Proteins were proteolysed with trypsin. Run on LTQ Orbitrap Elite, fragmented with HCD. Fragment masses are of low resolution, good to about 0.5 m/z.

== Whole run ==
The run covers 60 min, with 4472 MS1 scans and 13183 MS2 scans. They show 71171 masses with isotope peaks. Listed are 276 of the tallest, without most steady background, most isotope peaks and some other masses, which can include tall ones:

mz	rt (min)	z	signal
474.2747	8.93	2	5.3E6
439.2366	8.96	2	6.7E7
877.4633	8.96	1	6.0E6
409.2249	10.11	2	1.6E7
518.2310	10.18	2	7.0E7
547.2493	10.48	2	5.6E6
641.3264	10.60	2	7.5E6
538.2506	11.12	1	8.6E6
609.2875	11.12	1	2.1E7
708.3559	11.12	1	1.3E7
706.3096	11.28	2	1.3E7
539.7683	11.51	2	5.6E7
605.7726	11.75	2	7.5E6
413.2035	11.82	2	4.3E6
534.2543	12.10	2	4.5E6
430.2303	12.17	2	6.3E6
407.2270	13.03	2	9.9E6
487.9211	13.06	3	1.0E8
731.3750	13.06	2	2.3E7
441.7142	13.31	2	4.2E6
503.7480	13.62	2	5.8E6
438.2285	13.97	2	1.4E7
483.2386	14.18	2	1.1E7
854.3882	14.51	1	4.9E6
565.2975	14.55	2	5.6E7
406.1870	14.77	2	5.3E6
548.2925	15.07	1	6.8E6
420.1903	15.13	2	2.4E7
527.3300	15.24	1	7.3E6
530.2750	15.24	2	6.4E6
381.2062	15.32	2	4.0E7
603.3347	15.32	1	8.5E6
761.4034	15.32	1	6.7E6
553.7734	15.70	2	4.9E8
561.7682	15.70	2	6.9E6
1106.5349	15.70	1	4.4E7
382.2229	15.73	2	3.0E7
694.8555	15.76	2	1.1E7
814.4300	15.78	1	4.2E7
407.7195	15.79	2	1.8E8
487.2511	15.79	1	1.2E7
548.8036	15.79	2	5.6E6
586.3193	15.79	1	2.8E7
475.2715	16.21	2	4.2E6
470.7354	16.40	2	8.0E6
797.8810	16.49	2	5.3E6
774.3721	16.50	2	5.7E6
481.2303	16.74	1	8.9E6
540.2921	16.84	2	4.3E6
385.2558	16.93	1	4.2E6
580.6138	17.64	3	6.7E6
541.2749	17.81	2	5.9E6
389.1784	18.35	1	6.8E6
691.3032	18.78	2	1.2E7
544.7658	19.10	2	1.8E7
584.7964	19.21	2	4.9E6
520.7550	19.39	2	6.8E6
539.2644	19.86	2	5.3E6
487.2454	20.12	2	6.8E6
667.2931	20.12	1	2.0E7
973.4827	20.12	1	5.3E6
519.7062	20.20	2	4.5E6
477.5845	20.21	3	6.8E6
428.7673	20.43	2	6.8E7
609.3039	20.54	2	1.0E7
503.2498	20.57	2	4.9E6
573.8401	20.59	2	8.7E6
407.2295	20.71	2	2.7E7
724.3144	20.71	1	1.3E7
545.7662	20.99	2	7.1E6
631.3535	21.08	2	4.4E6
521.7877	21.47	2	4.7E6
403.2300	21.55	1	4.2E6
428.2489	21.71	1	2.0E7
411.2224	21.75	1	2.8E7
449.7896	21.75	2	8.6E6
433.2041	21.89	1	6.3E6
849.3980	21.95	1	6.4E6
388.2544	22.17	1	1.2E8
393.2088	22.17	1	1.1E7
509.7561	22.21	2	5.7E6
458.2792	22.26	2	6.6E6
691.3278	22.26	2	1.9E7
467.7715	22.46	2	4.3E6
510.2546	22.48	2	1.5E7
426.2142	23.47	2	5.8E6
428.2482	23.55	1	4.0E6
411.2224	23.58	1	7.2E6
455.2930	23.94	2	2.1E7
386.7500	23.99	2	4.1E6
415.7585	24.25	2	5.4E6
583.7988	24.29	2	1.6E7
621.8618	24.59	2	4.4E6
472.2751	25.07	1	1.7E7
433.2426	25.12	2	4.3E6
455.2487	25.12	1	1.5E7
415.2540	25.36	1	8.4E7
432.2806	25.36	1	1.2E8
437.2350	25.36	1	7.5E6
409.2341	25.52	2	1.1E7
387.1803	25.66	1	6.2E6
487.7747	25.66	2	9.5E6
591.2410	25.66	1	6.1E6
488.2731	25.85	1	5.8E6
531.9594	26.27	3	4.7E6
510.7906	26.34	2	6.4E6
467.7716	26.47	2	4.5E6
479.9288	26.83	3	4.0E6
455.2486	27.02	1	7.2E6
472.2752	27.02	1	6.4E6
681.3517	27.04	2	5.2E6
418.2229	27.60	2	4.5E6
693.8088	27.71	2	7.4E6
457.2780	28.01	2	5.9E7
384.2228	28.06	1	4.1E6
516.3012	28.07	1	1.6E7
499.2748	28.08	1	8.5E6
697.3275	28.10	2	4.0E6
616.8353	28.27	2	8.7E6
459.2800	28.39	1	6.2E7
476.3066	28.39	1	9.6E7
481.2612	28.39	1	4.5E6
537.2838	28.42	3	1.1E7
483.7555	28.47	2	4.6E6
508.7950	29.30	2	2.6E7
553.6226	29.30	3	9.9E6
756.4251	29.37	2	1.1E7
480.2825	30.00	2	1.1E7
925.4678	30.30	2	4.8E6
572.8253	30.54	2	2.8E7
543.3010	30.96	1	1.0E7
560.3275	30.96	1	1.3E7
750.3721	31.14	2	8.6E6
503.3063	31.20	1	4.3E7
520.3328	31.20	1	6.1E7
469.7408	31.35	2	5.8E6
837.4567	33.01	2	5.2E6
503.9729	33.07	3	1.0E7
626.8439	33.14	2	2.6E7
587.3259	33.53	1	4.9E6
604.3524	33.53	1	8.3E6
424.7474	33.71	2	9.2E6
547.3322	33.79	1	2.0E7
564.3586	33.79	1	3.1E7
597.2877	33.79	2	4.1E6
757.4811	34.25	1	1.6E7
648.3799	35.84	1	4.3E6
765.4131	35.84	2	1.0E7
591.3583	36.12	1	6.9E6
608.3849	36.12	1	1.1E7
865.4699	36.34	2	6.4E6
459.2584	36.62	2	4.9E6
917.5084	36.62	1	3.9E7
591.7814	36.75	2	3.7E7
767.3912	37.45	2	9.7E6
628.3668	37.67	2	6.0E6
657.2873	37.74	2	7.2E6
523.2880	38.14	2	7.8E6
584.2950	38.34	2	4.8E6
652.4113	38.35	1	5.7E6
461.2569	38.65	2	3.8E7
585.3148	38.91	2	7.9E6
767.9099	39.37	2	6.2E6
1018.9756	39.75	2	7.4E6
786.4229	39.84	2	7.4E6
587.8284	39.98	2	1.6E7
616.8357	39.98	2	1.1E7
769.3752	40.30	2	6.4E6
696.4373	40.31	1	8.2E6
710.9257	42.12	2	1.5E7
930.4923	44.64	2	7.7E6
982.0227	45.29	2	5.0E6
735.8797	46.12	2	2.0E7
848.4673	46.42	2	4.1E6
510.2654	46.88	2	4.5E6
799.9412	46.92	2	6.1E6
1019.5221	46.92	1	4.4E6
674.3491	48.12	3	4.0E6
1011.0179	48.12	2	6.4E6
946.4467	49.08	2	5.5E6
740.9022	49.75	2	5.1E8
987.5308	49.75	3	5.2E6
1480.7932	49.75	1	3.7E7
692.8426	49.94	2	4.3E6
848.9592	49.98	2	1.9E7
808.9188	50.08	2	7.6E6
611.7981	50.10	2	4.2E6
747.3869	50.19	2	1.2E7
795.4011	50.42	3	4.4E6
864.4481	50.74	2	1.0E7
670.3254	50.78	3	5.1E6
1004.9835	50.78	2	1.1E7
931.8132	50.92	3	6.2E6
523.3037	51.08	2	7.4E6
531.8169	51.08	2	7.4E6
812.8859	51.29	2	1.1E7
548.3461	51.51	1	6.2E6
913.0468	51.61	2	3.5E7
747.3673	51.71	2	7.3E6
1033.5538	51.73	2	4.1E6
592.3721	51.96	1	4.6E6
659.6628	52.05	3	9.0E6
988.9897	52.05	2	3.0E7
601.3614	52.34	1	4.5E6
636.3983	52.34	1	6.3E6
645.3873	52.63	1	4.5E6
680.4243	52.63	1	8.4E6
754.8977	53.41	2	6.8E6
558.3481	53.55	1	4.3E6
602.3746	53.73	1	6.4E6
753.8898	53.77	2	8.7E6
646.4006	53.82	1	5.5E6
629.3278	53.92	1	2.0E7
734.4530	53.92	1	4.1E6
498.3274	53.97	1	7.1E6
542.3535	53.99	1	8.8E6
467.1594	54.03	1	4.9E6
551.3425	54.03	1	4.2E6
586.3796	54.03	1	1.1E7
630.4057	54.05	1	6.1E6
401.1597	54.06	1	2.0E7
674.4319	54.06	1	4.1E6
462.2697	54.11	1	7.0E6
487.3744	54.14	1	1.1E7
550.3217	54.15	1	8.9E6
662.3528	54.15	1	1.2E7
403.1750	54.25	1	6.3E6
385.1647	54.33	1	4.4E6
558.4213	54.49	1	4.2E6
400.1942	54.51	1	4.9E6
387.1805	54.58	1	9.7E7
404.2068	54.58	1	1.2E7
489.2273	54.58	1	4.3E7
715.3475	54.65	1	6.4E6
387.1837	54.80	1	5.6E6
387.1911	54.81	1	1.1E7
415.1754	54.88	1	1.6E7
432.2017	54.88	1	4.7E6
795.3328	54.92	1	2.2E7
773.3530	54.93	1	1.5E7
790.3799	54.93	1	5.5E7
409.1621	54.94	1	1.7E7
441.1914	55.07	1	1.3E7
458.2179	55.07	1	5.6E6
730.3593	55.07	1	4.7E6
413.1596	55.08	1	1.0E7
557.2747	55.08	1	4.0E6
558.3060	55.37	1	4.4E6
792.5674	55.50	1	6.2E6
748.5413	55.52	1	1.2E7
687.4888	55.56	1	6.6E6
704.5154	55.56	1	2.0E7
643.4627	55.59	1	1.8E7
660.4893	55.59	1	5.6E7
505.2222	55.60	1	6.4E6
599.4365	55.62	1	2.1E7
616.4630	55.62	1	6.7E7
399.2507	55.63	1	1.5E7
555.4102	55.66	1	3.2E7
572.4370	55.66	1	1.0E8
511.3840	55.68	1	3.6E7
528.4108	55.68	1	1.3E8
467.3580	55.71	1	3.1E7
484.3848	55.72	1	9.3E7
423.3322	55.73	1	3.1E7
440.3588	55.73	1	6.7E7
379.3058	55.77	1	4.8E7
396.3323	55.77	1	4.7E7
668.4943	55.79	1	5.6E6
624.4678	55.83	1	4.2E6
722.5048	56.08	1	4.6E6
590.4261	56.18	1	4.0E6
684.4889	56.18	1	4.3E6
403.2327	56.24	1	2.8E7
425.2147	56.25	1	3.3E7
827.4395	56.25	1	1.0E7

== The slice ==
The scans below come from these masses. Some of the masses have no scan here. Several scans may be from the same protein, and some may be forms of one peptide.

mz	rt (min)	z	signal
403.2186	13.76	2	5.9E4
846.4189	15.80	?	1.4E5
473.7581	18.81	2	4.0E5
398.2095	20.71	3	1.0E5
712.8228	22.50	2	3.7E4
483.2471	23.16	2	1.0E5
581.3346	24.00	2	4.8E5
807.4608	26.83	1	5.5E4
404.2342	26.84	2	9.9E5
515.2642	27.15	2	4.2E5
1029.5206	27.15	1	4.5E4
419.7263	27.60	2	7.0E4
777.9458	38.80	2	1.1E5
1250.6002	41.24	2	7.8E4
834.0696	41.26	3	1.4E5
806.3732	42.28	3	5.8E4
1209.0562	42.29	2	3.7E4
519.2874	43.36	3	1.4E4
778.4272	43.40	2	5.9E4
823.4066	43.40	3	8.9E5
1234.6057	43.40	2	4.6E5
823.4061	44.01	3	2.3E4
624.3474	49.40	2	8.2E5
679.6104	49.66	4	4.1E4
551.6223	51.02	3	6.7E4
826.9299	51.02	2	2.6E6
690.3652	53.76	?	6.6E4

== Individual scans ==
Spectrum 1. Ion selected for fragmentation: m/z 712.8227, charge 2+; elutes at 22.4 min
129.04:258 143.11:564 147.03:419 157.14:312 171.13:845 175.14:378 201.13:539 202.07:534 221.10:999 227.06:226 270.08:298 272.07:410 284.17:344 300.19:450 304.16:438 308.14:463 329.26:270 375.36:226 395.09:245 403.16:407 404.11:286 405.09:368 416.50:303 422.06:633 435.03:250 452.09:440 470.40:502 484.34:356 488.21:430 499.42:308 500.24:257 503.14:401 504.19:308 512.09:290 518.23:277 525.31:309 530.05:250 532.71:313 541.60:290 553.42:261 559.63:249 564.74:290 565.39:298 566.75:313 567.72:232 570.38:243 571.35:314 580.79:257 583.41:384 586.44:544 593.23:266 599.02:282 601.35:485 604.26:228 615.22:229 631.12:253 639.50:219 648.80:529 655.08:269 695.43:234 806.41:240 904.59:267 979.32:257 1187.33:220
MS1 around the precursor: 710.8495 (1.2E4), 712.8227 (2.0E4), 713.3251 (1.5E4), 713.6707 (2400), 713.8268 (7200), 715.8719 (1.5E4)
Sequence: VAESTISTDVNSSD [confident]
Source protein: Platelet-activating factor acetylhydrolase plasma/intracellular isoform II (Ccel_2228, B8I4R6)
Labelled peaks: 221.10 -> y2 | 171.13 -> b2 | 422.06 -> y4 | 143.11 -> a2 | 601.35 -> b6 | 308.14 -> y3 | 300.19 -> b3 | 488.21 -> b5 | 272.07 -> a3 | 583.41 -> b6-H2O | 904.59 -> b9 | 806.41 -> y8-H2O

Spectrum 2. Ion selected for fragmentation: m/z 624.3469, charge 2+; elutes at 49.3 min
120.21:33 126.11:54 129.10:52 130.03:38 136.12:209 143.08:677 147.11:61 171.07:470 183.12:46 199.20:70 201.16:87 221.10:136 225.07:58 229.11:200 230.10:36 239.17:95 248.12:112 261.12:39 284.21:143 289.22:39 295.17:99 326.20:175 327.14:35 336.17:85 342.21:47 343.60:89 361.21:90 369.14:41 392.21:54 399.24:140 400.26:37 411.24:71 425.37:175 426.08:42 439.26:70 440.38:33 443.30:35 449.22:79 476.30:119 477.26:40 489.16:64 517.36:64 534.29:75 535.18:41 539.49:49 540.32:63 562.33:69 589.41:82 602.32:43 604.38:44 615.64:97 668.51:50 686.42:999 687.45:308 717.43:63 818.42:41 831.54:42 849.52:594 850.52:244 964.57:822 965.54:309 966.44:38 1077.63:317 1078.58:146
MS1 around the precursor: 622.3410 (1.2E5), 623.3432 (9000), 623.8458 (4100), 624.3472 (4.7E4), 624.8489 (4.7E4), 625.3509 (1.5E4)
Sequence: GLLDYPLDITK [confident]
Source protein: Type 3a cellulose-binding domain protein (Ccel_1491, B8I218)
Labelled peaks: 686.42 -> y6 | 964.57 -> y8 | 143.08 -> a2 | 849.52 -> y7 | 171.07 -> b2 | 1077.63 -> y9 | 965.54 -> y8 isotope | 687.45 -> y6 isotope | 850.52 -> y7 isotope | 136.12 -> Imm-Y | 425.37 -> y7^2+ | 1078.58 -> y9 isotope | 284.21 -> b3 | 399.24 -> b4 | 476.30 -> y4 | 248.12 -> y2 | 295.17 -> y5^2+ | 615.64 -> p-H2O^2+ | 361.21 -> y3 | 343.60 -> y6^2+ | 589.41 -> y5 | 534.29 -> a5 | 562.33 -> b5 | 147.11 -> y1 | 129.10 -> y1-H2O | 539.49 -> y9^2+ | 831.54 -> y7-H2O | 477.26 -> y4 isotope | 400.26 -> b4 isotope

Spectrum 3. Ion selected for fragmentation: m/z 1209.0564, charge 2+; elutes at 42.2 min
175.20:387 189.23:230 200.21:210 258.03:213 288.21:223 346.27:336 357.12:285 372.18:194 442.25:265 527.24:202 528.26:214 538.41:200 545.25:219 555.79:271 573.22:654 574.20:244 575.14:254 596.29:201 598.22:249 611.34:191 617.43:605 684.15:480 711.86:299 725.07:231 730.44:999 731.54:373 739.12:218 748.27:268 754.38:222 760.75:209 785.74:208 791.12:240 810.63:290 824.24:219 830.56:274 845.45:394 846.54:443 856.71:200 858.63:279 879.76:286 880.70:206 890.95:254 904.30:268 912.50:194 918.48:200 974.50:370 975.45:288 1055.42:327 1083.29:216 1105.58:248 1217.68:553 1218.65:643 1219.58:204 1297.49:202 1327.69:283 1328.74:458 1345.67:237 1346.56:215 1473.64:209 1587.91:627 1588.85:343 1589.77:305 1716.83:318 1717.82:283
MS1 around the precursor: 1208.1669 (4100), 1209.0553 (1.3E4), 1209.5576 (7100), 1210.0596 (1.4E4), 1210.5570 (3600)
Sequence: SEENLQENQQNEEDLSEILR [confident]
Source protein: Lysine--tRNA ligase (lysS, B8I5W4)
Labelled peaks: 730.44 -> y6 | 573.22 -> b5 | 1587.91 -> y13 | 617.43 -> y5 | 1217.68 -> y10 | 845.45 -> y7 | 175.20 -> y1 | 731.54 -> y6 isotope | 974.50 -> y8 | 1588.85 -> y13 isotope | 346.27 -> b3 | 1055.42 -> b9-NH3 | 1716.83 -> y14 | 975.45 -> y8 isotope | 1327.69 -> y11-H2O | 1717.82 -> y14 isotope | 830.56 -> b7 | 442.25 -> b4-H2O | 574.20 -> b5 isotope | 1345.67 -> y11 | 189.23 -> a2 | 288.21 -> y2 | 545.25 -> a5 | 1346.56 -> y11 isotope | 1473.64 -> y12 | 1297.49 -> b11-NH3

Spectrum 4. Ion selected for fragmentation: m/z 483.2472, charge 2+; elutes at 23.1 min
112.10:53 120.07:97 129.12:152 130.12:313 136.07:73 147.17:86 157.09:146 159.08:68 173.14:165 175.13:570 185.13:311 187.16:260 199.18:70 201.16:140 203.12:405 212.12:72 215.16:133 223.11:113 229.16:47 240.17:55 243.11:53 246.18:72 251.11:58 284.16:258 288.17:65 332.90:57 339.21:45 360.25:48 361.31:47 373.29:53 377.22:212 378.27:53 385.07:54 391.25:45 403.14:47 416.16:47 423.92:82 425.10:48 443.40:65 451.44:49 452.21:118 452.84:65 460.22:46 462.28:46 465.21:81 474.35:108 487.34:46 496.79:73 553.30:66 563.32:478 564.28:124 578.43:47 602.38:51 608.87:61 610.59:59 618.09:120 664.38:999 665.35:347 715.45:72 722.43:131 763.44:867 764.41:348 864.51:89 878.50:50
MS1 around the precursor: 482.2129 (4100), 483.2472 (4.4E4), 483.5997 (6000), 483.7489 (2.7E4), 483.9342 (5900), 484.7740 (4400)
Sequence: TTVTWMAR [confident]
Source protein: Type 3a cellulose-binding domain protein (Ccel_1491, B8I218)
Labelled peaks: 664.38 -> y5 | 763.44 -> y6 | 175.13 -> y1 or a2 | 563.32 -> y4 | 203.12 -> b2 | 764.41 -> y6 isotope | 665.35 -> y5 isotope | 185.13 -> b2-H2O | 284.16 -> b3-H2O | 377.22 -> y3 | 157.09 -> y1-H2O | 564.28 -> y4 isotope | 474.35 -> p-H2O^2+ | 864.51 -> y7 | 423.92 -> y7-H2O^2+ | 246.18 -> y2 | 159.08 -> Imm-W | 378.27 -> y3 isotope | 360.25 -> y3-NH3 | 229.16 -> y2-NH3 | 403.14 -> b4

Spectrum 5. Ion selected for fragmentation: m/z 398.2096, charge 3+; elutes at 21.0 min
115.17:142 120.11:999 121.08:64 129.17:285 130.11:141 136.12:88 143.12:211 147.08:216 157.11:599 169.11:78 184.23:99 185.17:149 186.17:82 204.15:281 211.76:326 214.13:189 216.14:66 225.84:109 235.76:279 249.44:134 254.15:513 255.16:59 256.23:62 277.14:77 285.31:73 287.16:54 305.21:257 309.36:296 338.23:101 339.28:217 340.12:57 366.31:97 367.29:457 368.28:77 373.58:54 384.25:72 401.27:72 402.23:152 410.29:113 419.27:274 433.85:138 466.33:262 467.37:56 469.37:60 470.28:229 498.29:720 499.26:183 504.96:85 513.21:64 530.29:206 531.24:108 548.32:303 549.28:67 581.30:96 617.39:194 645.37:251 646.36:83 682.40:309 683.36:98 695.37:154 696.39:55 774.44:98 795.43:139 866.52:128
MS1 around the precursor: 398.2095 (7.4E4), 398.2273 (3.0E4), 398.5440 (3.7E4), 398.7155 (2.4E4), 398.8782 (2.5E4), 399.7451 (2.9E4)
Sequence: PRIMFENTGK [confident]
Source protein: Type 3a cellulose-binding domain protein (Ccel_1491, B8I218)
Labelled peaks: 120.11 -> Imm-F | 498.29 -> b4 | 254.15 -> b2 | 367.29 -> b3 | 548.32 -> y5 or y9^2+ | 129.17 -> y1-H2O | 204.15 -> y2 | 419.27 -> y4 | 305.21 -> y3 | 645.37 -> b5 | 470.28 -> y8^2+ or a4 | 339.28 -> a3 | 147.08 -> y1 | 530.29 -> y5-H2O | 499.26 -> b4 isotope | 695.37 -> y6 | 402.23 -> y4-NH3 | 184.23 -> b3^2+ | 774.44 -> b6 | 646.36 -> b5 isotope | 368.28 -> b3 isotope | 401.27 -> y4-H2O | 696.39 -> y6 isotope | 287.16 -> y3-H2O

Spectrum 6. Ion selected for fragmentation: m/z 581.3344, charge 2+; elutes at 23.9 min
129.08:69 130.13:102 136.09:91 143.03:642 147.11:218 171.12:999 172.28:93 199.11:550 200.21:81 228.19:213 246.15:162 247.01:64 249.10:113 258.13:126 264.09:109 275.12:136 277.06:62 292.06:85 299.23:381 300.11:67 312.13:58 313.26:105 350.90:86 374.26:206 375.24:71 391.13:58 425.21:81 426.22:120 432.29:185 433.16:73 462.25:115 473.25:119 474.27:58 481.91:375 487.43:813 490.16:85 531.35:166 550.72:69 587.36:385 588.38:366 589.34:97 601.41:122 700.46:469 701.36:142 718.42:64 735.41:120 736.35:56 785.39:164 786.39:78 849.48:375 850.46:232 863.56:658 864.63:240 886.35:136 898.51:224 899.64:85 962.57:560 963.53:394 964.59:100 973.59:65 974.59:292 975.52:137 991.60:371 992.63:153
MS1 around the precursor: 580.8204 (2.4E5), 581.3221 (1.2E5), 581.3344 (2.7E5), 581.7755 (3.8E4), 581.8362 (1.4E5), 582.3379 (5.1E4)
Sequence: AVQYINVVQK [confident]
Source protein: Type 3a cellulose-binding domain protein (Ccel_1491, B8I218)
Labelled peaks: 171.12 -> b2 | 863.56 -> y7 | 143.03 -> a2 | 700.46 -> y6 | 587.36 -> y5 | 299.23 -> b3 | 991.60 -> y8 | 974.59 -> y8-NH3 | 864.63 -> y7 isotope | 147.11 -> y1 | 374.26 -> y3 | 432.29 -> y7^2+ | 992.63 -> y8 isotope | 701.36 -> y6 isotope | 975.52 -> y8-NH3 isotope | 275.12 -> y2 | 258.13 -> y2-NH3 | 473.25 -> y4 | 462.25 -> b4 | 130.13 -> y1-NH3 | 136.09 -> Imm-Y | 350.90 -> y6^2+ | 375.24 -> y3 isotope | 129.08 -> y1-H2O | 973.59 -> y8-H2O

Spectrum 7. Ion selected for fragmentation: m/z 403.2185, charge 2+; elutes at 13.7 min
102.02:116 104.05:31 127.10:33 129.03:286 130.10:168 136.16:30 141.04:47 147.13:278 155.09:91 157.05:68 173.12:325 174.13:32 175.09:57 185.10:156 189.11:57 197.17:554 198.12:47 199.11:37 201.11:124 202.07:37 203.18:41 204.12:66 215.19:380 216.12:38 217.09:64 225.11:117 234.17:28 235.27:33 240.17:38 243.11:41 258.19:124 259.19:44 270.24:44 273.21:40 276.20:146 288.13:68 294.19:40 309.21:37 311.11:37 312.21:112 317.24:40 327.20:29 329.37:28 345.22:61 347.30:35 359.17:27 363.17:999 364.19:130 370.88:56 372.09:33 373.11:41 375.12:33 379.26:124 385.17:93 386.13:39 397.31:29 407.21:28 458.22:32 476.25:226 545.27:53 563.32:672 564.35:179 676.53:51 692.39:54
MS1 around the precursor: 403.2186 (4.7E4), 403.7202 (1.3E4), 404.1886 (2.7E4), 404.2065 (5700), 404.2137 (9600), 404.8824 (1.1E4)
Sequence: ELSISEK [confident]
Source protein: Penicillin-binding protein transpeptidase (Ccel_2476, B8I639)
Labelled peaks: 363.17 -> y3 | 563.32 -> y5 | 215.19 -> a2 | 129.03 -> y1-H2O | 147.13 -> y1 | 476.25 -> y4 | 564.35 -> y5 isotope | 276.20 -> y2 | 364.19 -> y3 isotope | 258.19 -> y2-H2O | 225.11 -> b2-H2O | 102.02 -> a1 | 312.21 -> b3-H2O | 345.22 -> y3-H2O | 545.27 -> y5-H2O | 243.11 -> b2

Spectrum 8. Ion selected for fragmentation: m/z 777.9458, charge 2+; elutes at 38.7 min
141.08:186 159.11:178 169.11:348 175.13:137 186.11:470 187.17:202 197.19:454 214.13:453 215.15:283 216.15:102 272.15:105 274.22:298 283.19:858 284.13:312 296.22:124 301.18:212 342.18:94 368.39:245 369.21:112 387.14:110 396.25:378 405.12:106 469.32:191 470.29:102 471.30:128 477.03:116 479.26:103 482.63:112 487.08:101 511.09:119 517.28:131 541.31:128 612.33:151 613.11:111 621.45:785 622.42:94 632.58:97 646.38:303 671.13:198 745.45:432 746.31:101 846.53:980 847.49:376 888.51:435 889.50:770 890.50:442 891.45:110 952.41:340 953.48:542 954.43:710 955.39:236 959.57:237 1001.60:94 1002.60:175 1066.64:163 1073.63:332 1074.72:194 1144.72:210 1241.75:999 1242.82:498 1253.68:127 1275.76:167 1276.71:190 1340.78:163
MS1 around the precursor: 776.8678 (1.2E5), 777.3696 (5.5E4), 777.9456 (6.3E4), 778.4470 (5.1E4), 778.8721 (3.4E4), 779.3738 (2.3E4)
Sequence: LTVPANITVEATAVR [confident]
Source protein: Type 3a cellulose-binding domain protein (Ccel_1491, B8I218)
Labelled peaks: 1241.75 -> y12 | 846.53 -> y8 | 621.45 -> y12^2+ | 1242.82 -> y12 isotope | 197.19 -> b2-H2O | 745.45 -> y7 | 847.49 -> y8 isotope | 1073.63 -> y10 | 646.38 -> y6 | 274.22 -> y2 | 215.15 -> b2 | 959.57 -> y9 | 1144.72 -> y11 | 671.13 -> y13^2+ | 1074.72 -> y10 isotope | 1340.78 -> y13 | 175.13 -> y1 | 517.28 -> y5 | 296.22 -> b3-H2O | 746.31 -> y7 isotope

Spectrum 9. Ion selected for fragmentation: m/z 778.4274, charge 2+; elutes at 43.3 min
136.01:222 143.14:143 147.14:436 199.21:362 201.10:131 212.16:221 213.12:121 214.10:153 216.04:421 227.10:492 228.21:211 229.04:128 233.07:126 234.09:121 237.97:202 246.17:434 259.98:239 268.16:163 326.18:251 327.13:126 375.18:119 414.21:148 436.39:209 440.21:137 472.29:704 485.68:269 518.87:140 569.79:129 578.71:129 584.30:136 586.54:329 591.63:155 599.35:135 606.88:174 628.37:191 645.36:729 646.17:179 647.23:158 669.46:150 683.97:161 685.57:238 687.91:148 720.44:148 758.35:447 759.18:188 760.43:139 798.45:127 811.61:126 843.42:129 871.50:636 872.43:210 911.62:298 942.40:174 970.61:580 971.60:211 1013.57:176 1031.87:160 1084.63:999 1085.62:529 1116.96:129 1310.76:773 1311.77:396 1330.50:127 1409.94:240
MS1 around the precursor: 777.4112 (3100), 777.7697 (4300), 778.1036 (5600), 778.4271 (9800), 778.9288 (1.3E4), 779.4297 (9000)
Sequence: [-17.0265]-QRYVDLIVNPEVK [confident]
Source protein: Lysine--tRNA ligase (lysS, B8I5W4)
Labelled peaks: 1084.63 -> b9 | 1310.76 -> b11 | 645.36 -> b5 | 472.29 -> y4 | 871.50 -> b7 | 970.61 -> b8 | 1085.62 -> b9 isotope | 758.35 -> b6 | 147.14 -> y1 | 246.17 -> y2 | 1311.77 -> b11 isotope | 586.54 -> y5 | 911.62 -> y8 | 1409.94 -> b12 | 685.57 -> y6 | 136.01 -> Imm-Y | 971.60 -> b8 isotope | 872.43 -> b7 isotope | 436.39 -> b7^2+ | 628.37 -> b5-NH3 | 759.18 -> b6 isotope | 646.17 -> b5 isotope | 268.16 -> b2 | 414.21 -> b3-NH3 | 798.45 -> y7 | 375.18 -> y3

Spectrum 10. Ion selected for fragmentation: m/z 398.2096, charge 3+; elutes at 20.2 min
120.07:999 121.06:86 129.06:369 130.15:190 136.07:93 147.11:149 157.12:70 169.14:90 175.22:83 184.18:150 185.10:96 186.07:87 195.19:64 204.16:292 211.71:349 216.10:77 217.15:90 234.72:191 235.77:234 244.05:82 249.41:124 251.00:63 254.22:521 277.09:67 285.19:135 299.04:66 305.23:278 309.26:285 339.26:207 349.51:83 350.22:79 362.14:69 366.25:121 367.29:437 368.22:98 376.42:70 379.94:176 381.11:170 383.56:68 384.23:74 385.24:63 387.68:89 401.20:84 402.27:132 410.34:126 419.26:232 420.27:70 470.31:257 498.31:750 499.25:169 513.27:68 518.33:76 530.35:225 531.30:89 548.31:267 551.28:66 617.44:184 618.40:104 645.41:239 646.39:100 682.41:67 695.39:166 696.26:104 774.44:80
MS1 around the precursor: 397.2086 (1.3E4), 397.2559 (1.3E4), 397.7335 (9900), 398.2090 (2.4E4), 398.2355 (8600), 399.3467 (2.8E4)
Same precursor as scan 5. Recurring here: that scan's b4, b5, b6, y1, y2, y3, y4 and y6.
Sequence: PRIMFENTGK [confident]
Source protein: Type 3a cellulose-binding domain protein (Ccel_1491, B8I218)
Labelled peaks: 120.07 -> Imm-F | 498.31 -> b4 | 254.22 -> b2 | 367.29 -> b3 | 129.06 -> y1-H2O | 204.16 -> y2 | 305.23 -> y3 | 548.31 -> y5 or y9^2+ | 470.31 -> y8^2+ or a4 | 645.41 -> b5 | 419.26 -> y4 | 339.26 -> a3 or y6-H2O^2+ | 499.25 -> b4 isotope | 695.39 -> y6 | 184.18 -> b3^2+ | 147.11 -> y1 | 402.27 -> y4-NH3 | 646.39 -> b5 isotope | 368.22 -> b3 isotope | 387.68 -> b6^2+ | 774.44 -> b6 | 350.22 -> b3-NH3 | 420.27 -> y4 isotope

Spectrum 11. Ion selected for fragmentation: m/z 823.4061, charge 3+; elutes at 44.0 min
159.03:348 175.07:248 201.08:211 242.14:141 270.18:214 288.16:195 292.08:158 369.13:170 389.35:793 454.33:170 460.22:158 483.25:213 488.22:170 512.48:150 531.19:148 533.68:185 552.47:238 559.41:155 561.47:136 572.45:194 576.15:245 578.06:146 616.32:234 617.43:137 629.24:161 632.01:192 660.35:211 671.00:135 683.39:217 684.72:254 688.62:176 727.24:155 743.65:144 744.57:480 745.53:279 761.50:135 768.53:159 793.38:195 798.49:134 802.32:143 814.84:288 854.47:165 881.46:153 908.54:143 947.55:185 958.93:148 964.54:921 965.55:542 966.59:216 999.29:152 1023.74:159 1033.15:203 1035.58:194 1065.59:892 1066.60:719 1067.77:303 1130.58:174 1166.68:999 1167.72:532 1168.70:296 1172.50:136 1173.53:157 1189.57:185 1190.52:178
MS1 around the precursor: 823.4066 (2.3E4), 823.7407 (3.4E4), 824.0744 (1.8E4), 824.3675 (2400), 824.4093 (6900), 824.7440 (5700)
Sequence: VTWTATDENGNITTGYQNITIR [confident]
Source protein: Type 3a cellulose-binding domain protein (Ccel_1491, B8I218)
Labelled peaks: 1166.68 -> y10 | 964.54 -> y8 | 1065.59 -> y9 | 389.35 -> y3 | 1066.60 -> y9 isotope | 965.55 -> y8 isotope | 1167.72 -> y10 isotope | 744.57 -> y6 | 159.03 -> Imm-W | 745.53 -> y6 isotope | 175.07 -> y1 | 616.32 -> y5 | 270.18 -> y2-H2O | 660.35 -> b6 | 201.08 -> b2 | 288.16 -> y2 | 947.55 -> y8-NH3 | 1189.57 -> b11 | 454.33 -> y7^2+ | 488.22 -> b4 | 369.13 -> b3-H2O | 559.41 -> b5

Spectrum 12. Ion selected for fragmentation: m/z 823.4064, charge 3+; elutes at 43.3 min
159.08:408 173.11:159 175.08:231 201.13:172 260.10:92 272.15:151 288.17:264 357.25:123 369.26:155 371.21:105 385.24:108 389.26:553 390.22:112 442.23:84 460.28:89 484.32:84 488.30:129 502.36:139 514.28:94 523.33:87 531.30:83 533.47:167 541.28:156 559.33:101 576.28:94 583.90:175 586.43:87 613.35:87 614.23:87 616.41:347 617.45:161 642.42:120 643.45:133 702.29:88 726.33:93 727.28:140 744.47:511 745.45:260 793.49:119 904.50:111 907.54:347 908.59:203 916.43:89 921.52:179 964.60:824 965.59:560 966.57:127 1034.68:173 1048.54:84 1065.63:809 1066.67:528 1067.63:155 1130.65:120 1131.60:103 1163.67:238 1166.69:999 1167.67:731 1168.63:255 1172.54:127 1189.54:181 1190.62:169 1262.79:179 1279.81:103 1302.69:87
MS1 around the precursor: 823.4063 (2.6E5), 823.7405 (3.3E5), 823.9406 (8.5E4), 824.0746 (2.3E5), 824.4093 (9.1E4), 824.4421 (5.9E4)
Same precursor as scan 11. The peaks in common include scan 11's y1, y2, y3, y5, y6, y8, y9 and y10.
Sequence: VTWTATDENGNITTGYQNITIR [confident]
Source protein: Type 3a cellulose-binding domain protein (Ccel_1491, B8I218)
Labelled peaks: 1166.69 -> y10 | 964.60 -> y8 | 1065.63 -> y9 | 1167.67 -> y10 isotope | 965.59 -> y8 isotope | 389.26 -> y3 | 1066.67 -> y9 isotope | 744.47 -> y6 | 159.08 -> Imm-W | 616.41 -> y5 | 907.54 -> y7 | 288.17 -> y2 | 745.45 -> y6 isotope | 175.08 -> y1 | 908.59 -> y7 isotope | 1189.54 -> b11 | 583.90 -> y10^2+ | 201.13 -> b2 | 1190.62 -> b11 isotope | 533.47 -> y9^2+ | 617.45 -> y5 isotope | 173.11 -> a2 | 541.28 -> b5-H2O | 369.26 -> b3-H2O | 502.36 -> y4 | 488.30 -> b4 | 1172.54 -> b11-NH3 | 642.42 -> b6-H2O | 390.22 -> y3 isotope | 904.50 -> b8 | 1279.81 -> y11 | 559.33 -> b5 | 460.28 -> a4 | 702.29 -> b13^2+ | 1302.69 -> b12 | 586.43 -> b11-H2O^2+ | 484.32 -> y4-H2O | 1048.54 -> y9-NH3 | 531.30 -> a5

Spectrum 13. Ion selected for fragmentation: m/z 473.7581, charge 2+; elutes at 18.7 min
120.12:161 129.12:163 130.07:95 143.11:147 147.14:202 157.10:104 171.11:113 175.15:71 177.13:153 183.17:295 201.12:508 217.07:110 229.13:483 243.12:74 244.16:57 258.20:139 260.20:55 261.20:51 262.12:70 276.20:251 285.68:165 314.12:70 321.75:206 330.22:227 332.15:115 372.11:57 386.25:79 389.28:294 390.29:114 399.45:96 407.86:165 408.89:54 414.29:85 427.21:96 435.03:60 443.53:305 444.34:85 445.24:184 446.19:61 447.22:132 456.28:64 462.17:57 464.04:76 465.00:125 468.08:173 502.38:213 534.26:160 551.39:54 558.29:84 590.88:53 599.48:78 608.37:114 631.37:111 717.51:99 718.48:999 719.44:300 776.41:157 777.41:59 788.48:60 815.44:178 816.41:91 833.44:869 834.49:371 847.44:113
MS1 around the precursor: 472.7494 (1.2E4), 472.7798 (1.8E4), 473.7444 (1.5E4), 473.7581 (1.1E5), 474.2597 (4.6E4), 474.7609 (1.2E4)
Sequence: LDSEIIEK [confident]
Source protein: Membrane fusion protein (Ccel_0595, B8I752)
Labelled peaks: 718.48 -> y6 | 833.44 -> y7 | 201.12 -> a2 | 229.13 -> b2 | 834.49 -> y7 isotope | 719.44 -> y6 isotope | 389.28 -> y3 | 276.20 -> y2 | 502.38 -> y4 | 147.14 -> y1 | 445.24 -> b4 | 815.44 -> y7-H2O | 129.12 -> y1-H2O | 258.20 -> y2-H2O | 465.00 -> p-H2O^2+ | 631.37 -> y5 | 427.21 -> b4-H2O | 558.29 -> b5 | 446.19 -> b4 isotope

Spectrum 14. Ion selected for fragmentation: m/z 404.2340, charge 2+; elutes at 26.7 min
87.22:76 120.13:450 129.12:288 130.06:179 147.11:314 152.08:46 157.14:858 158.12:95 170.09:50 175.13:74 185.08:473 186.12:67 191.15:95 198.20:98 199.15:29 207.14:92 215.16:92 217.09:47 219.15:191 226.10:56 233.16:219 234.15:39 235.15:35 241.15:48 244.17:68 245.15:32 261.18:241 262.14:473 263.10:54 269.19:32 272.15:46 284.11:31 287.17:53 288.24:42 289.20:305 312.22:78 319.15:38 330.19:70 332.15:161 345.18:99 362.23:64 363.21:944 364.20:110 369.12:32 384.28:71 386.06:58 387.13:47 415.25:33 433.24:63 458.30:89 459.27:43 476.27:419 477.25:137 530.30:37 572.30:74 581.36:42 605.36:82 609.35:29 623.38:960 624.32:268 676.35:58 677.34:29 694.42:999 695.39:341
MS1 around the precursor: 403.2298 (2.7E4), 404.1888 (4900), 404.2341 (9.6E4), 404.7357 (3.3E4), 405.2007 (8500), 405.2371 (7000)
Sequence: IAFLTDK [confident]
Source protein: Phosphoribosylformylglycinamidine cyclo-ligase (purM, B8I492)
Labelled peaks: 694.42 -> y6 | 623.38 -> y5 | 363.21 -> y3 | 157.14 -> a2 | 185.08 -> b2 | 262.14 -> y2 | 120.13 -> Imm-F | 476.27 -> y4 | 695.39 -> y6 isotope | 147.11 -> y1 | 129.12 -> y1-H2O | 624.32 -> y5 isotope | 332.15 -> b3 | 477.25 -> y4 isotope | 364.20 -> y3 isotope | 345.18 -> y3-H2O | 458.30 -> y4-H2O | 605.36 -> y5-H2O | 312.22 -> y5^2+ | 244.17 -> y2-H2O | 676.35 -> y6-H2O

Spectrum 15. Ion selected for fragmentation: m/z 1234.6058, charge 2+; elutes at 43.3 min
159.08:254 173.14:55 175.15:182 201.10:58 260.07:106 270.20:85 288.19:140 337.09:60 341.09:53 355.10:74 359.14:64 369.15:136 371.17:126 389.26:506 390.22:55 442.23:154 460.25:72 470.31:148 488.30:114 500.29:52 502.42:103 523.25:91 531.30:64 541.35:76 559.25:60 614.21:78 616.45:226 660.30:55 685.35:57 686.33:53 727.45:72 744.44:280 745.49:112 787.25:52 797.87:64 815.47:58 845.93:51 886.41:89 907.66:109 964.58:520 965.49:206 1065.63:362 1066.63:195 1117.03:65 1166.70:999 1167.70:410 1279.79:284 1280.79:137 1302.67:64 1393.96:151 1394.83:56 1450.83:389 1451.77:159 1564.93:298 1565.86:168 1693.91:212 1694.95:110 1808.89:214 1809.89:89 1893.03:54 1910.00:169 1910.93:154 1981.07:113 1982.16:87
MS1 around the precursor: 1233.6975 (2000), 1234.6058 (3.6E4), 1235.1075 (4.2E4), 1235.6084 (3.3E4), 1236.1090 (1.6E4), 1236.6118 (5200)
Same neutral mass as scan 12, at another charge and at about the same time. The peaks in common include scan 12's y4, y5, y6, y7, y8, y9, y10 and y11.
Sequence: VTWTATDENGNITTGYQNITIR [confident]
Source protein: Type 3a cellulose-binding domain protein (Ccel_1491, B8I218)
Labelled peaks: 1166.70 -> y10 | 964.58 -> y8 | 389.26 -> y3 | 1167.70 -> y10 isotope | 1450.83 -> y13 | 1065.63 -> y9 | 1564.93 -> y14 | 1279.79 -> y11 | 744.44 -> y6 | 159.08 -> Imm-W | 616.45 -> y5 | 1808.89 -> y16 | 1693.91 -> y15 | 965.49 -> y8 isotope | 1066.63 -> y9 isotope | 175.15 -> y1 | 1910.00 -> y17 | 1565.86 -> y14 isotope | 1451.77 -> y13 isotope | 1910.93 -> y17 isotope | 1393.96 -> y12 | 470.31 -> b4-H2O | 288.19 -> y2 | 1280.79 -> y11 isotope | 369.15 -> b3-H2O | 488.30 -> b4 | 1981.07 -> y18 | 745.49 -> y6 isotope | 1694.95 -> y15 isotope | 907.66 -> y7 | 502.42 -> y4 | 1809.89 -> y16 isotope | 886.41 -> b8-H2O | 1982.16 -> y18 isotope | 270.20 -> y2-H2O | 541.35 -> b5-H2O | 460.25 -> a4 | 727.45 -> y6-NH3 | 1302.67 -> b12 | 531.30 -> a5 | 359.14 -> a3 | 559.25 -> b5 | 201.10 -> b2 | 1394.83 -> y12 isotope | 660.30 -> b6 | 390.22 -> y3 isotope | 173.14 -> a2 | 1893.03 -> y17-NH3

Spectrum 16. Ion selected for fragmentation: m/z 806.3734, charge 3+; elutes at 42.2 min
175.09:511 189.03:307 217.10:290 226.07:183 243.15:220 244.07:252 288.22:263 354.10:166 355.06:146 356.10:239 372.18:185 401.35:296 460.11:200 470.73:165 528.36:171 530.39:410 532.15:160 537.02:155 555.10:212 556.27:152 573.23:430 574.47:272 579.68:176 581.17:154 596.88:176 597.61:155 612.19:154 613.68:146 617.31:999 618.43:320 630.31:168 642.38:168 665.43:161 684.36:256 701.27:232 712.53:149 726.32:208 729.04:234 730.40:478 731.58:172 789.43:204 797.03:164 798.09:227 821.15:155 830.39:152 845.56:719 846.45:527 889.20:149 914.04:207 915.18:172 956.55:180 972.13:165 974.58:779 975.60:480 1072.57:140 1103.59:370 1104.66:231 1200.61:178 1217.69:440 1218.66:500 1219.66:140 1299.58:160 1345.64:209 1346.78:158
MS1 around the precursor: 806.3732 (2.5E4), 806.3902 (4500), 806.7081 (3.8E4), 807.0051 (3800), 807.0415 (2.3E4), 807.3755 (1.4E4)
The same neutral mass as scan 3, in a different charge state and at about the same time. Shared peaks include that scan's y1, y2, y5, y6, y7, y8, y10 and y11.
Sequence: SEENLQENQQNEEDLSEILR [confident]
Source protein: Lysine--tRNA ligase (lysS, B8I5W4)
Labelled peaks: 617.31 -> y5 | 974.58 -> y8 | 845.56 -> y7 | 175.09 -> y1 | 975.60 -> y8 isotope | 730.40 -> y6 | 1217.69 -> y10 | 573.23 -> b5 | 530.39 -> y4 | 1103.59 -> y9 | 618.43 -> y5 isotope | 189.03 -> a2 | 401.35 -> y3 | 217.10 -> b2 | 288.22 -> y2 | 684.36 -> b6-NH3 | 701.27 -> b6 | 1104.66 -> y9 isotope | 1345.64 -> y11 | 914.04 -> y15-H2O^2+ | 460.11 -> b4 | 956.55 -> y8-H2O | 1200.61 -> b10 or y10-NH3 | 731.58 -> y6 isotope | 1346.78 -> y11 isotope | 830.39 -> b7 | 1072.57 -> b9

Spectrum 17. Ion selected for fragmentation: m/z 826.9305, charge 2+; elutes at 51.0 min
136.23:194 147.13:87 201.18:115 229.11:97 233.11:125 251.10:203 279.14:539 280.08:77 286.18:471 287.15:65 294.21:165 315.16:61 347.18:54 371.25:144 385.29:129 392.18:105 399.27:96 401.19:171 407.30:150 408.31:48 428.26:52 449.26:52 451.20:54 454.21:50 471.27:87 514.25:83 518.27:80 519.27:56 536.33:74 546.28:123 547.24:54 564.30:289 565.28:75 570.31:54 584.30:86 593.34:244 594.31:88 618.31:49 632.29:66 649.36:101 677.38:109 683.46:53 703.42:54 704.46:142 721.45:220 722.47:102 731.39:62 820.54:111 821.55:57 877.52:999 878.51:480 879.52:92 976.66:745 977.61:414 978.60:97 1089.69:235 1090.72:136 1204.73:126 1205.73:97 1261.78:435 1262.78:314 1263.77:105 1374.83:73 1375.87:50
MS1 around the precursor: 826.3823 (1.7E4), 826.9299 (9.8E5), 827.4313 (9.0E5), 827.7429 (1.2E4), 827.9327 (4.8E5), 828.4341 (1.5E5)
Sequence: YDIGDIVGVQGEIFK [confident]
Source protein: Lysine--tRNA ligase (lysS, B8I5W4)
Labelled peaks: 877.52 -> y8 | 976.66 -> y9 | 279.14 -> b2 | 878.51 -> y8 isotope | 1261.78 -> y12 | 977.61 -> y9 isotope | 1262.78 -> y12 isotope | 564.30 -> b5 | 593.34 -> y5 | 1089.69 -> y10 | 721.45 -> y6 | 251.10 -> a2 | 294.21 -> y2 | 407.30 -> y3 | 704.46 -> y6-NH3 | 1090.72 -> y10 isotope | 1204.73 -> y11 | 546.28 -> b5-H2O | 820.54 -> y7 | 677.38 -> b6 | 392.18 -> b3 | 722.47 -> y6 isotope | 649.36 -> a6 | 1205.73 -> y11 isotope | 594.31 -> y5 isotope | 147.13 -> y1 | 518.27 -> y4-H2O | 565.28 -> b5 isotope | 1374.83 -> y13 | 821.55 -> y7 isotope | 703.42 -> y6-H2O | 449.26 -> b4 | 1375.87 -> y13 isotope | 408.31 -> y3 isotope

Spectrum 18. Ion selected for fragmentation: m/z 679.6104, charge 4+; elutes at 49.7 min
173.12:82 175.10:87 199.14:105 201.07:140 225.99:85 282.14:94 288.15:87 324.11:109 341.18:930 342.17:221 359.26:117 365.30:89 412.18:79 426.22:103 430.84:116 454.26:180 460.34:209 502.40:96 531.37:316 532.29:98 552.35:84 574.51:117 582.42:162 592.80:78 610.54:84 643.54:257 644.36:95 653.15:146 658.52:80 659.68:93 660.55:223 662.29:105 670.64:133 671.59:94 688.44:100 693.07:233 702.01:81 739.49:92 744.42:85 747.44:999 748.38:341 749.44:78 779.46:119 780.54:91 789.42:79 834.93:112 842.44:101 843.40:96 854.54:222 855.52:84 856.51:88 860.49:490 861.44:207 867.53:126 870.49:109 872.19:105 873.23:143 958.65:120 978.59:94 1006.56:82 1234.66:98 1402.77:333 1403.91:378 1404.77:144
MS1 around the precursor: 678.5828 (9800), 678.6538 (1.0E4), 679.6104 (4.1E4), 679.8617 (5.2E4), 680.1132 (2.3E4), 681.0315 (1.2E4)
Sequence: VTVQDTTKPVM[+15.9949]SVPQDIISEATAIR [confident]
Source protein: Type 3a cellulose-binding domain protein (Ccel_1491, B8I218)
Labelled peaks: 747.44 -> y7 | 341.18 -> y3-H2O | 860.49 -> y8 | 748.38 -> y7 isotope | 1402.77 -> b13 | 531.37 -> y5 | 643.54 -> b12-H2O^2+ | 693.07 -> b13-H2O^2+ | 660.55 -> y6 | 460.34 -> y4 | 861.44 -> y8 isotope | 201.07 -> b2 | 359.26 -> y3 | 430.84 -> y8^2+ | 872.19 -> b16^2+ | 532.29 -> y5 isotope | 856.51 -> b8-NH3 | 175.10 -> y1 | 288.15 -> y2 | 173.12 -> a2 | 702.01 -> b13^2+

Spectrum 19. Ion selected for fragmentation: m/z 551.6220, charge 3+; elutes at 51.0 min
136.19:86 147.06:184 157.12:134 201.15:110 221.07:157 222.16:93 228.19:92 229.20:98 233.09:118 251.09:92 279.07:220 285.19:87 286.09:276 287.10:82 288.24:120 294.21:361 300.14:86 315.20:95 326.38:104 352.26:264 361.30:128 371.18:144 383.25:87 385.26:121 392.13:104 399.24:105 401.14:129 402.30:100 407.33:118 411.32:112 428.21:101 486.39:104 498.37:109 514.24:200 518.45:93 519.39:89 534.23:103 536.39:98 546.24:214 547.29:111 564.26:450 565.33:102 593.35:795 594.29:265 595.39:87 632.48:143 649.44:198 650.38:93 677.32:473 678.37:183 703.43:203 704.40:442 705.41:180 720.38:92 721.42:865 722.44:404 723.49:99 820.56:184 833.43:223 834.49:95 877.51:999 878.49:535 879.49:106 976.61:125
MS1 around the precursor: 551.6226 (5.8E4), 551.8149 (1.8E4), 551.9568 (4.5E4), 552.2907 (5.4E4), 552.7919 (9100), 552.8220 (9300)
The same neutral mass as scan 17, at another charge and at about the same time. Shared peaks include that scan's y1, y2, y3, y5, y6, y7, y8 and y9.
Sequence: YDIGDIVGVQGEIFK [confident]
Source protein: Lysine--tRNA ligase (lysS, B8I5W4)
Labelled peaks: 877.51 -> y8 | 721.42 -> y6 | 593.35 -> y5 | 878.49 -> y8 isotope | 677.32 -> b6 | 564.26 -> b5 | 704.40 -> y6-NH3 | 722.44 -> y6 isotope | 294.21 -> y2 | 594.29 -> y5 isotope | 833.43 -> b8 | 279.07 -> b2 | 546.24 -> b5-H2O | 703.43 -> y6-H2O | 147.06 -> y1 | 820.56 -> y7 | 678.37 -> b6 isotope | 705.41 -> y6-NH3 isotope | 361.30 -> y6^2+ | 976.61 -> y9 | 407.33 -> y3 | 392.13 -> b3 | 565.33 -> b5 isotope | 536.39 -> y4 | 834.49 -> b8 isotope | 251.09 -> a2

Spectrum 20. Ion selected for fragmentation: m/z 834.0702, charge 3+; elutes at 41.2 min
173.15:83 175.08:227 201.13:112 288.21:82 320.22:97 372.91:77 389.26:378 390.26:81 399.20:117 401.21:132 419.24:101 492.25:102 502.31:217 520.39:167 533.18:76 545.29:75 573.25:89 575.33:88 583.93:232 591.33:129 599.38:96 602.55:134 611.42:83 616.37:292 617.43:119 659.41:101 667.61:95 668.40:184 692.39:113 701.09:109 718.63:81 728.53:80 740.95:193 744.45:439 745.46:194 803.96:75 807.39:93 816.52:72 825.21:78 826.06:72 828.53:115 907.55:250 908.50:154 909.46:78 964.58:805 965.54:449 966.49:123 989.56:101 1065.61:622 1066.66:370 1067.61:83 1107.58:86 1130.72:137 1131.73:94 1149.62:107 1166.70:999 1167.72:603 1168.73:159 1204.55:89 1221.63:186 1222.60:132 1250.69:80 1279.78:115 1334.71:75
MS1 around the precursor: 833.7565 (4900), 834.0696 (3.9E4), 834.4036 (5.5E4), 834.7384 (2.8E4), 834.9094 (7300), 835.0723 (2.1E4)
Relative to scan 12, the neutral mass is about 31.99 Da heavier. The peaks in common include that scan's y6, y7, y8, y9, y9^2+, y10, y10^2+ and y11. Moved by the same mass, divided by the ion's charge: that scan's b4 to 520.39, b5 to 591.33, b11 to 1221.63, b12 to 1334.71, b13^2+ to 718.63.
Sequence: VTW[+31.9898]TATDENGNITTGYQNITIR [probable]
Source protein: Type 3a cellulose-binding domain protein (Ccel_1491, B8I218)
Labelled peaks: 1166.70 -> y10 | 964.58 -> y8 | 1065.61 -> y9 | 1167.72 -> y10 isotope | 965.54 -> y8 isotope | 744.45 -> y6 | 389.26 -> y3 | 1066.66 -> y9 isotope | 616.37 -> y5 | 907.55 -> y7 | 583.93 -> y10^2+ | 175.08 -> y1 | 502.31 -> y4 or b4-H2O | 745.46 -> y6 isotope | 1221.63 -> b11 | 520.39 -> b4 | 908.50 -> y7 isotope | 1222.60 -> b11 isotope | 401.21 -> b3-H2O | 591.33 -> b5 | 617.43 -> y5 isotope | 1279.78 -> y11 | 692.39 -> b6 | 201.13 -> b2 | 1149.62 -> y10-NH3 | 492.25 -> a4 | 419.24 -> b3 | 599.38 -> y5-NH3 | 807.39 -> b7 | 1204.55 -> b11-NH3 | 573.25 -> b5-H2O | 173.15 -> a2 | 611.42 -> b11^2+ | 288.21 -> y2 | 718.63 -> b13^2+ | 390.26 -> y3 isotope | 372.91 -> y6^2+ | 533.18 -> y9^2+ | 1334.71 -> b12

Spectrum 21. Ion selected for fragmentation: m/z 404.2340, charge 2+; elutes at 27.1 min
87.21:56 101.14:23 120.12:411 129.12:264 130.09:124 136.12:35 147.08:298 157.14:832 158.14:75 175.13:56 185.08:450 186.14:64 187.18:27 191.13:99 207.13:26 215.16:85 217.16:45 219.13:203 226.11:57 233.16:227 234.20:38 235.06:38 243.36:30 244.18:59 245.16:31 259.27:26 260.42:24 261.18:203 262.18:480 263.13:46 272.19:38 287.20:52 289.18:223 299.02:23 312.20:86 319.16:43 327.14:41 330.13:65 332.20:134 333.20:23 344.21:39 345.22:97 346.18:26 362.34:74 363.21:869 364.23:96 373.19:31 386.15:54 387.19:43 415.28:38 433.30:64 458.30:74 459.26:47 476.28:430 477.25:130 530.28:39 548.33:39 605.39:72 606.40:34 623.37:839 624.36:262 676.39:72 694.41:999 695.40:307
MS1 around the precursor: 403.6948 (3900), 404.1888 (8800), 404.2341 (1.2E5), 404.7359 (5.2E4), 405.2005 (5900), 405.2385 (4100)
Same precursor as scan 14 and at about the same time. Recurring here: that scan's b3, y1, y2, y3, y4, y5, y5^2+ and y6.
Sequence: IAFLTDK [confident]
Source protein: Phosphoribosylformylglycinamidine cyclo-ligase (purM, B8I492)
Labelled peaks: 694.41 -> y6 | 363.21 -> y3 | 623.37 -> y5 | 157.14 -> a2 | 262.18 -> y2 | 185.08 -> b2 | 476.28 -> y4 | 120.12 -> Imm-F | 695.40 -> y6 isotope | 147.08 -> y1 | 129.12 -> y1-H2O | 624.36 -> y5 isotope | 332.20 -> b3 | 477.25 -> y4 isotope | 345.22 -> y3-H2O | 364.23 -> y3 isotope | 312.20 -> y5^2+ | 458.30 -> y4-H2O | 676.39 -> y6-H2O | 605.39 -> y5-H2O | 244.18 -> y2-H2O

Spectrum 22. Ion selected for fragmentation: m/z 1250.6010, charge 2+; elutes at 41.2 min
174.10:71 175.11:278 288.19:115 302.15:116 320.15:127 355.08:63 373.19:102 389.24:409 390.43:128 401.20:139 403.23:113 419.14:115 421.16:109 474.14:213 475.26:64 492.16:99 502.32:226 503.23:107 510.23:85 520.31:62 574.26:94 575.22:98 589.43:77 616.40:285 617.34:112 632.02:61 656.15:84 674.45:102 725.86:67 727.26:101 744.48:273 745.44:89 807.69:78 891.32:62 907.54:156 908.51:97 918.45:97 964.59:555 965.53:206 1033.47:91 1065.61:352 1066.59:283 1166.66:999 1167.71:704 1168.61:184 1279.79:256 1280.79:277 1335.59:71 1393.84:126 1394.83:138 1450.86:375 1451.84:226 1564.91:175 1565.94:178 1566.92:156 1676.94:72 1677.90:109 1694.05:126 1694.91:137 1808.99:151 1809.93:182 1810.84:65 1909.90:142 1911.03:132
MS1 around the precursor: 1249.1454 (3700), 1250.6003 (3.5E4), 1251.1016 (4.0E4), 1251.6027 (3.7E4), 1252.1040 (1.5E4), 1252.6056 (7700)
The same neutral mass as scan 20, at another charge and at about the same time. Recurring here: that scan's y3, y5, y6, y7, y8, y9, y10 and y11.
Sequence: VTW[+31.9898]TATDENGNITTGYQNITIR [probable]
Source protein: Type 3a cellulose-binding domain protein (Ccel_1491, B8I218)
Labelled peaks: 1166.66 -> y10 | 1167.71 -> y10 isotope | 964.59 -> y8 | 389.24 -> y3 | 1450.86 -> y13 | 1065.61 -> y9 | 616.40 -> y5 | 1066.59 -> y9 isotope | 175.11 -> y1 | 744.48 -> y6 | 1279.79 -> y11 | 502.32 -> b4-H2O or y4 | 1451.84 -> y13 isotope | 965.53 -> y8 isotope | 1809.93 -> y16 isotope | 1565.94 -> y14 isotope | 1564.91 -> y14 | 907.54 -> y7 | 1808.99 -> y16 | 1909.90 -> y17 | 401.20 -> b3-H2O | 1394.83 -> y12 isotope | 1694.91 -> y15 isotope | 1911.03 -> y17 isotope | 390.43 -> y3 isotope | 1694.05 -> y15 | 1393.84 -> y12 | 288.19 -> y2 | 419.14 -> b3 | 617.34 -> y5 isotope | 674.45 -> b6-H2O | 918.45 -> b8-H2O | 908.51 -> y7 isotope | 574.26 -> b5-NH3 | 1033.47 -> b9-NH3 | 745.44 -> y6 isotope | 1676.94 -> y15-NH3 | 725.86 -> y13^2+ | 520.31 -> b4

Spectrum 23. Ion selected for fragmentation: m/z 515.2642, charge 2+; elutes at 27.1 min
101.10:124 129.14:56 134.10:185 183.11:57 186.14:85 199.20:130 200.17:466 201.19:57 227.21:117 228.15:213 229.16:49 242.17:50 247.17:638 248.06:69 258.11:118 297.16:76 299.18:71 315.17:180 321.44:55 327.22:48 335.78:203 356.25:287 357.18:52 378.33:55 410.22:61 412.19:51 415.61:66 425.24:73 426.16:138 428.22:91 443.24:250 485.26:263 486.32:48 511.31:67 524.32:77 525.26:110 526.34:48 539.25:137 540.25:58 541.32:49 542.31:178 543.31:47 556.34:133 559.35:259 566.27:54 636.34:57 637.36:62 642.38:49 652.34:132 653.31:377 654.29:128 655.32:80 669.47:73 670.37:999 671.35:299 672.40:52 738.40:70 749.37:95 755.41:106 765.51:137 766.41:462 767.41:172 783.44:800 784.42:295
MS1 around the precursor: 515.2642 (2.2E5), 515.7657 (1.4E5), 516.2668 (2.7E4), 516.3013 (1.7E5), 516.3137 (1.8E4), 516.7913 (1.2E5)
Sequence: NIQEGQIID [confident]
Source protein: Membrane fusion protein (Ccel_0595, B8I752)
Labelled peaks: 670.37 -> b6 | 783.44 -> b7 | 247.17 -> y2 | 200.17 -> a2 | 766.41 -> b7-NH3 | 653.31 -> b6-NH3 | 671.35 -> b6 isotope | 356.25 -> b3 | 485.26 -> b4 | 228.15 -> b2 | 134.10 -> y1 | 542.31 -> b5 | 767.41 -> b7-NH3 isotope | 765.51 -> b7-H2O | 652.34 -> b6-H2O | 654.29 -> b6-NH3 isotope | 525.26 -> b5-NH3 | 755.41 -> a7 | 524.32 -> b5-H2O | 357.18 -> b3 isotope | 642.38 -> a6 | 526.34 -> b5-NH3 isotope | 486.32 -> b4 isotope | 543.31 -> b5 isotope

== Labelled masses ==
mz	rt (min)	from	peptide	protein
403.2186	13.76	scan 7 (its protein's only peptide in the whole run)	ELSISEK	Penicillin-binding protein transpeptidase (B8I639) (rests on one peptide)
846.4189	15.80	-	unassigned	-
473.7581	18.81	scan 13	LDSEIIEK	Membrane fusion protein (B8I752)
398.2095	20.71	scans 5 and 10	PRIMFENTGK	Type 3a cellulose-binding domain protein (B8I218)
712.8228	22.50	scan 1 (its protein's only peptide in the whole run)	VAESTISTDVNSSD	Platelet-activating factor acetylhydrolase plasma/intracellular isoform II (B8I4R6) (rests on one peptide)
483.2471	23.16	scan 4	TTVTWMAR	Type 3a cellulose-binding domain protein (B8I218)
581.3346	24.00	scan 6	AVQYINVVQK	Type 3a cellulose-binding domain protein (B8I218)
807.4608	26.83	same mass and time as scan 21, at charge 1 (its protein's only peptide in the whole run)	IAFLTDK	purM (rests on one peptide)
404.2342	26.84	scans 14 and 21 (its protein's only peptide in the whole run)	IAFLTDK	purM (rests on one peptide)
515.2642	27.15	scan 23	NIQEGQIID	Membrane fusion protein (B8I752)
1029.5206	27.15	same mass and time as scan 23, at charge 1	NIQEGQIID	Membrane fusion protein (B8I752)
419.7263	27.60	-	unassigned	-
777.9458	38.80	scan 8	LTVPANITVEATAVR	Type 3a cellulose-binding domain protein (B8I218)
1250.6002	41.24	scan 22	VTW[+31.9898]TATDENGNITTGYQNITIR	Type 3a cellulose-binding domain protein (B8I218)
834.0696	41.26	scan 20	VTW[+31.9898]TATDENGNITTGYQNITIR	Type 3a cellulose-binding domain protein (B8I218)
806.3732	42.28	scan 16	SEENLQENQQNEEDLSEILR	lysS
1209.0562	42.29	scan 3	SEENLQENQQNEEDLSEILR	lysS
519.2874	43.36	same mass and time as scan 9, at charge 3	[-17.0265]-QRYVDLIVNPEVK	lysS
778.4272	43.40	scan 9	[-17.0265]-QRYVDLIVNPEVK	lysS
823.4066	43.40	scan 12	VTWTATDENGNITTGYQNITIR	Type 3a cellulose-binding domain protein (B8I218)
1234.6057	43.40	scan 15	VTWTATDENGNITTGYQNITIR	Type 3a cellulose-binding domain protein (B8I218)
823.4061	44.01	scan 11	VTWTATDENGNITTGYQNITIR	Type 3a cellulose-binding domain protein (B8I218)
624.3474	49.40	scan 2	GLLDYPLDITK	Type 3a cellulose-binding domain protein (B8I218)
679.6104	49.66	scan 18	VTVQDTTKPVM[+15.9949]SVPQDIISEATAIR	Type 3a cellulose-binding domain protein (B8I218)
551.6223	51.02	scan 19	YDIGDIVGVQGEIFK	lysS
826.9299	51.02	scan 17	YDIGDIVGVQGEIFK	lysS
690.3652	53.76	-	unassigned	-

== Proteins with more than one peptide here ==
- Scans 2, 4, 5, 6, 8, 10, 11, 12, 15, 18, 20 and 22: 7 peptides of Type 3a cellulose-binding domain protein (Ccel_1491, B8I218). These scans cover residues 1960-1984, 2006-2038, 2045-2059, 2090-2097, 2181-2190 and 2209-2218 of its 2344 residues.
- Scans 3, 9, 16, 17 and 19: 3 peptides of Lysine--tRNA ligase (lysS, B8I5W4). These scans cover residues 2-21, 111-125 and 164-176 of its 499 residues.
- Scans 13 and 23: 2 peptides of Membrane fusion protein (Ccel_0595, B8I752). These scans cover residues 131-138 and 409-417 of its 417 residues.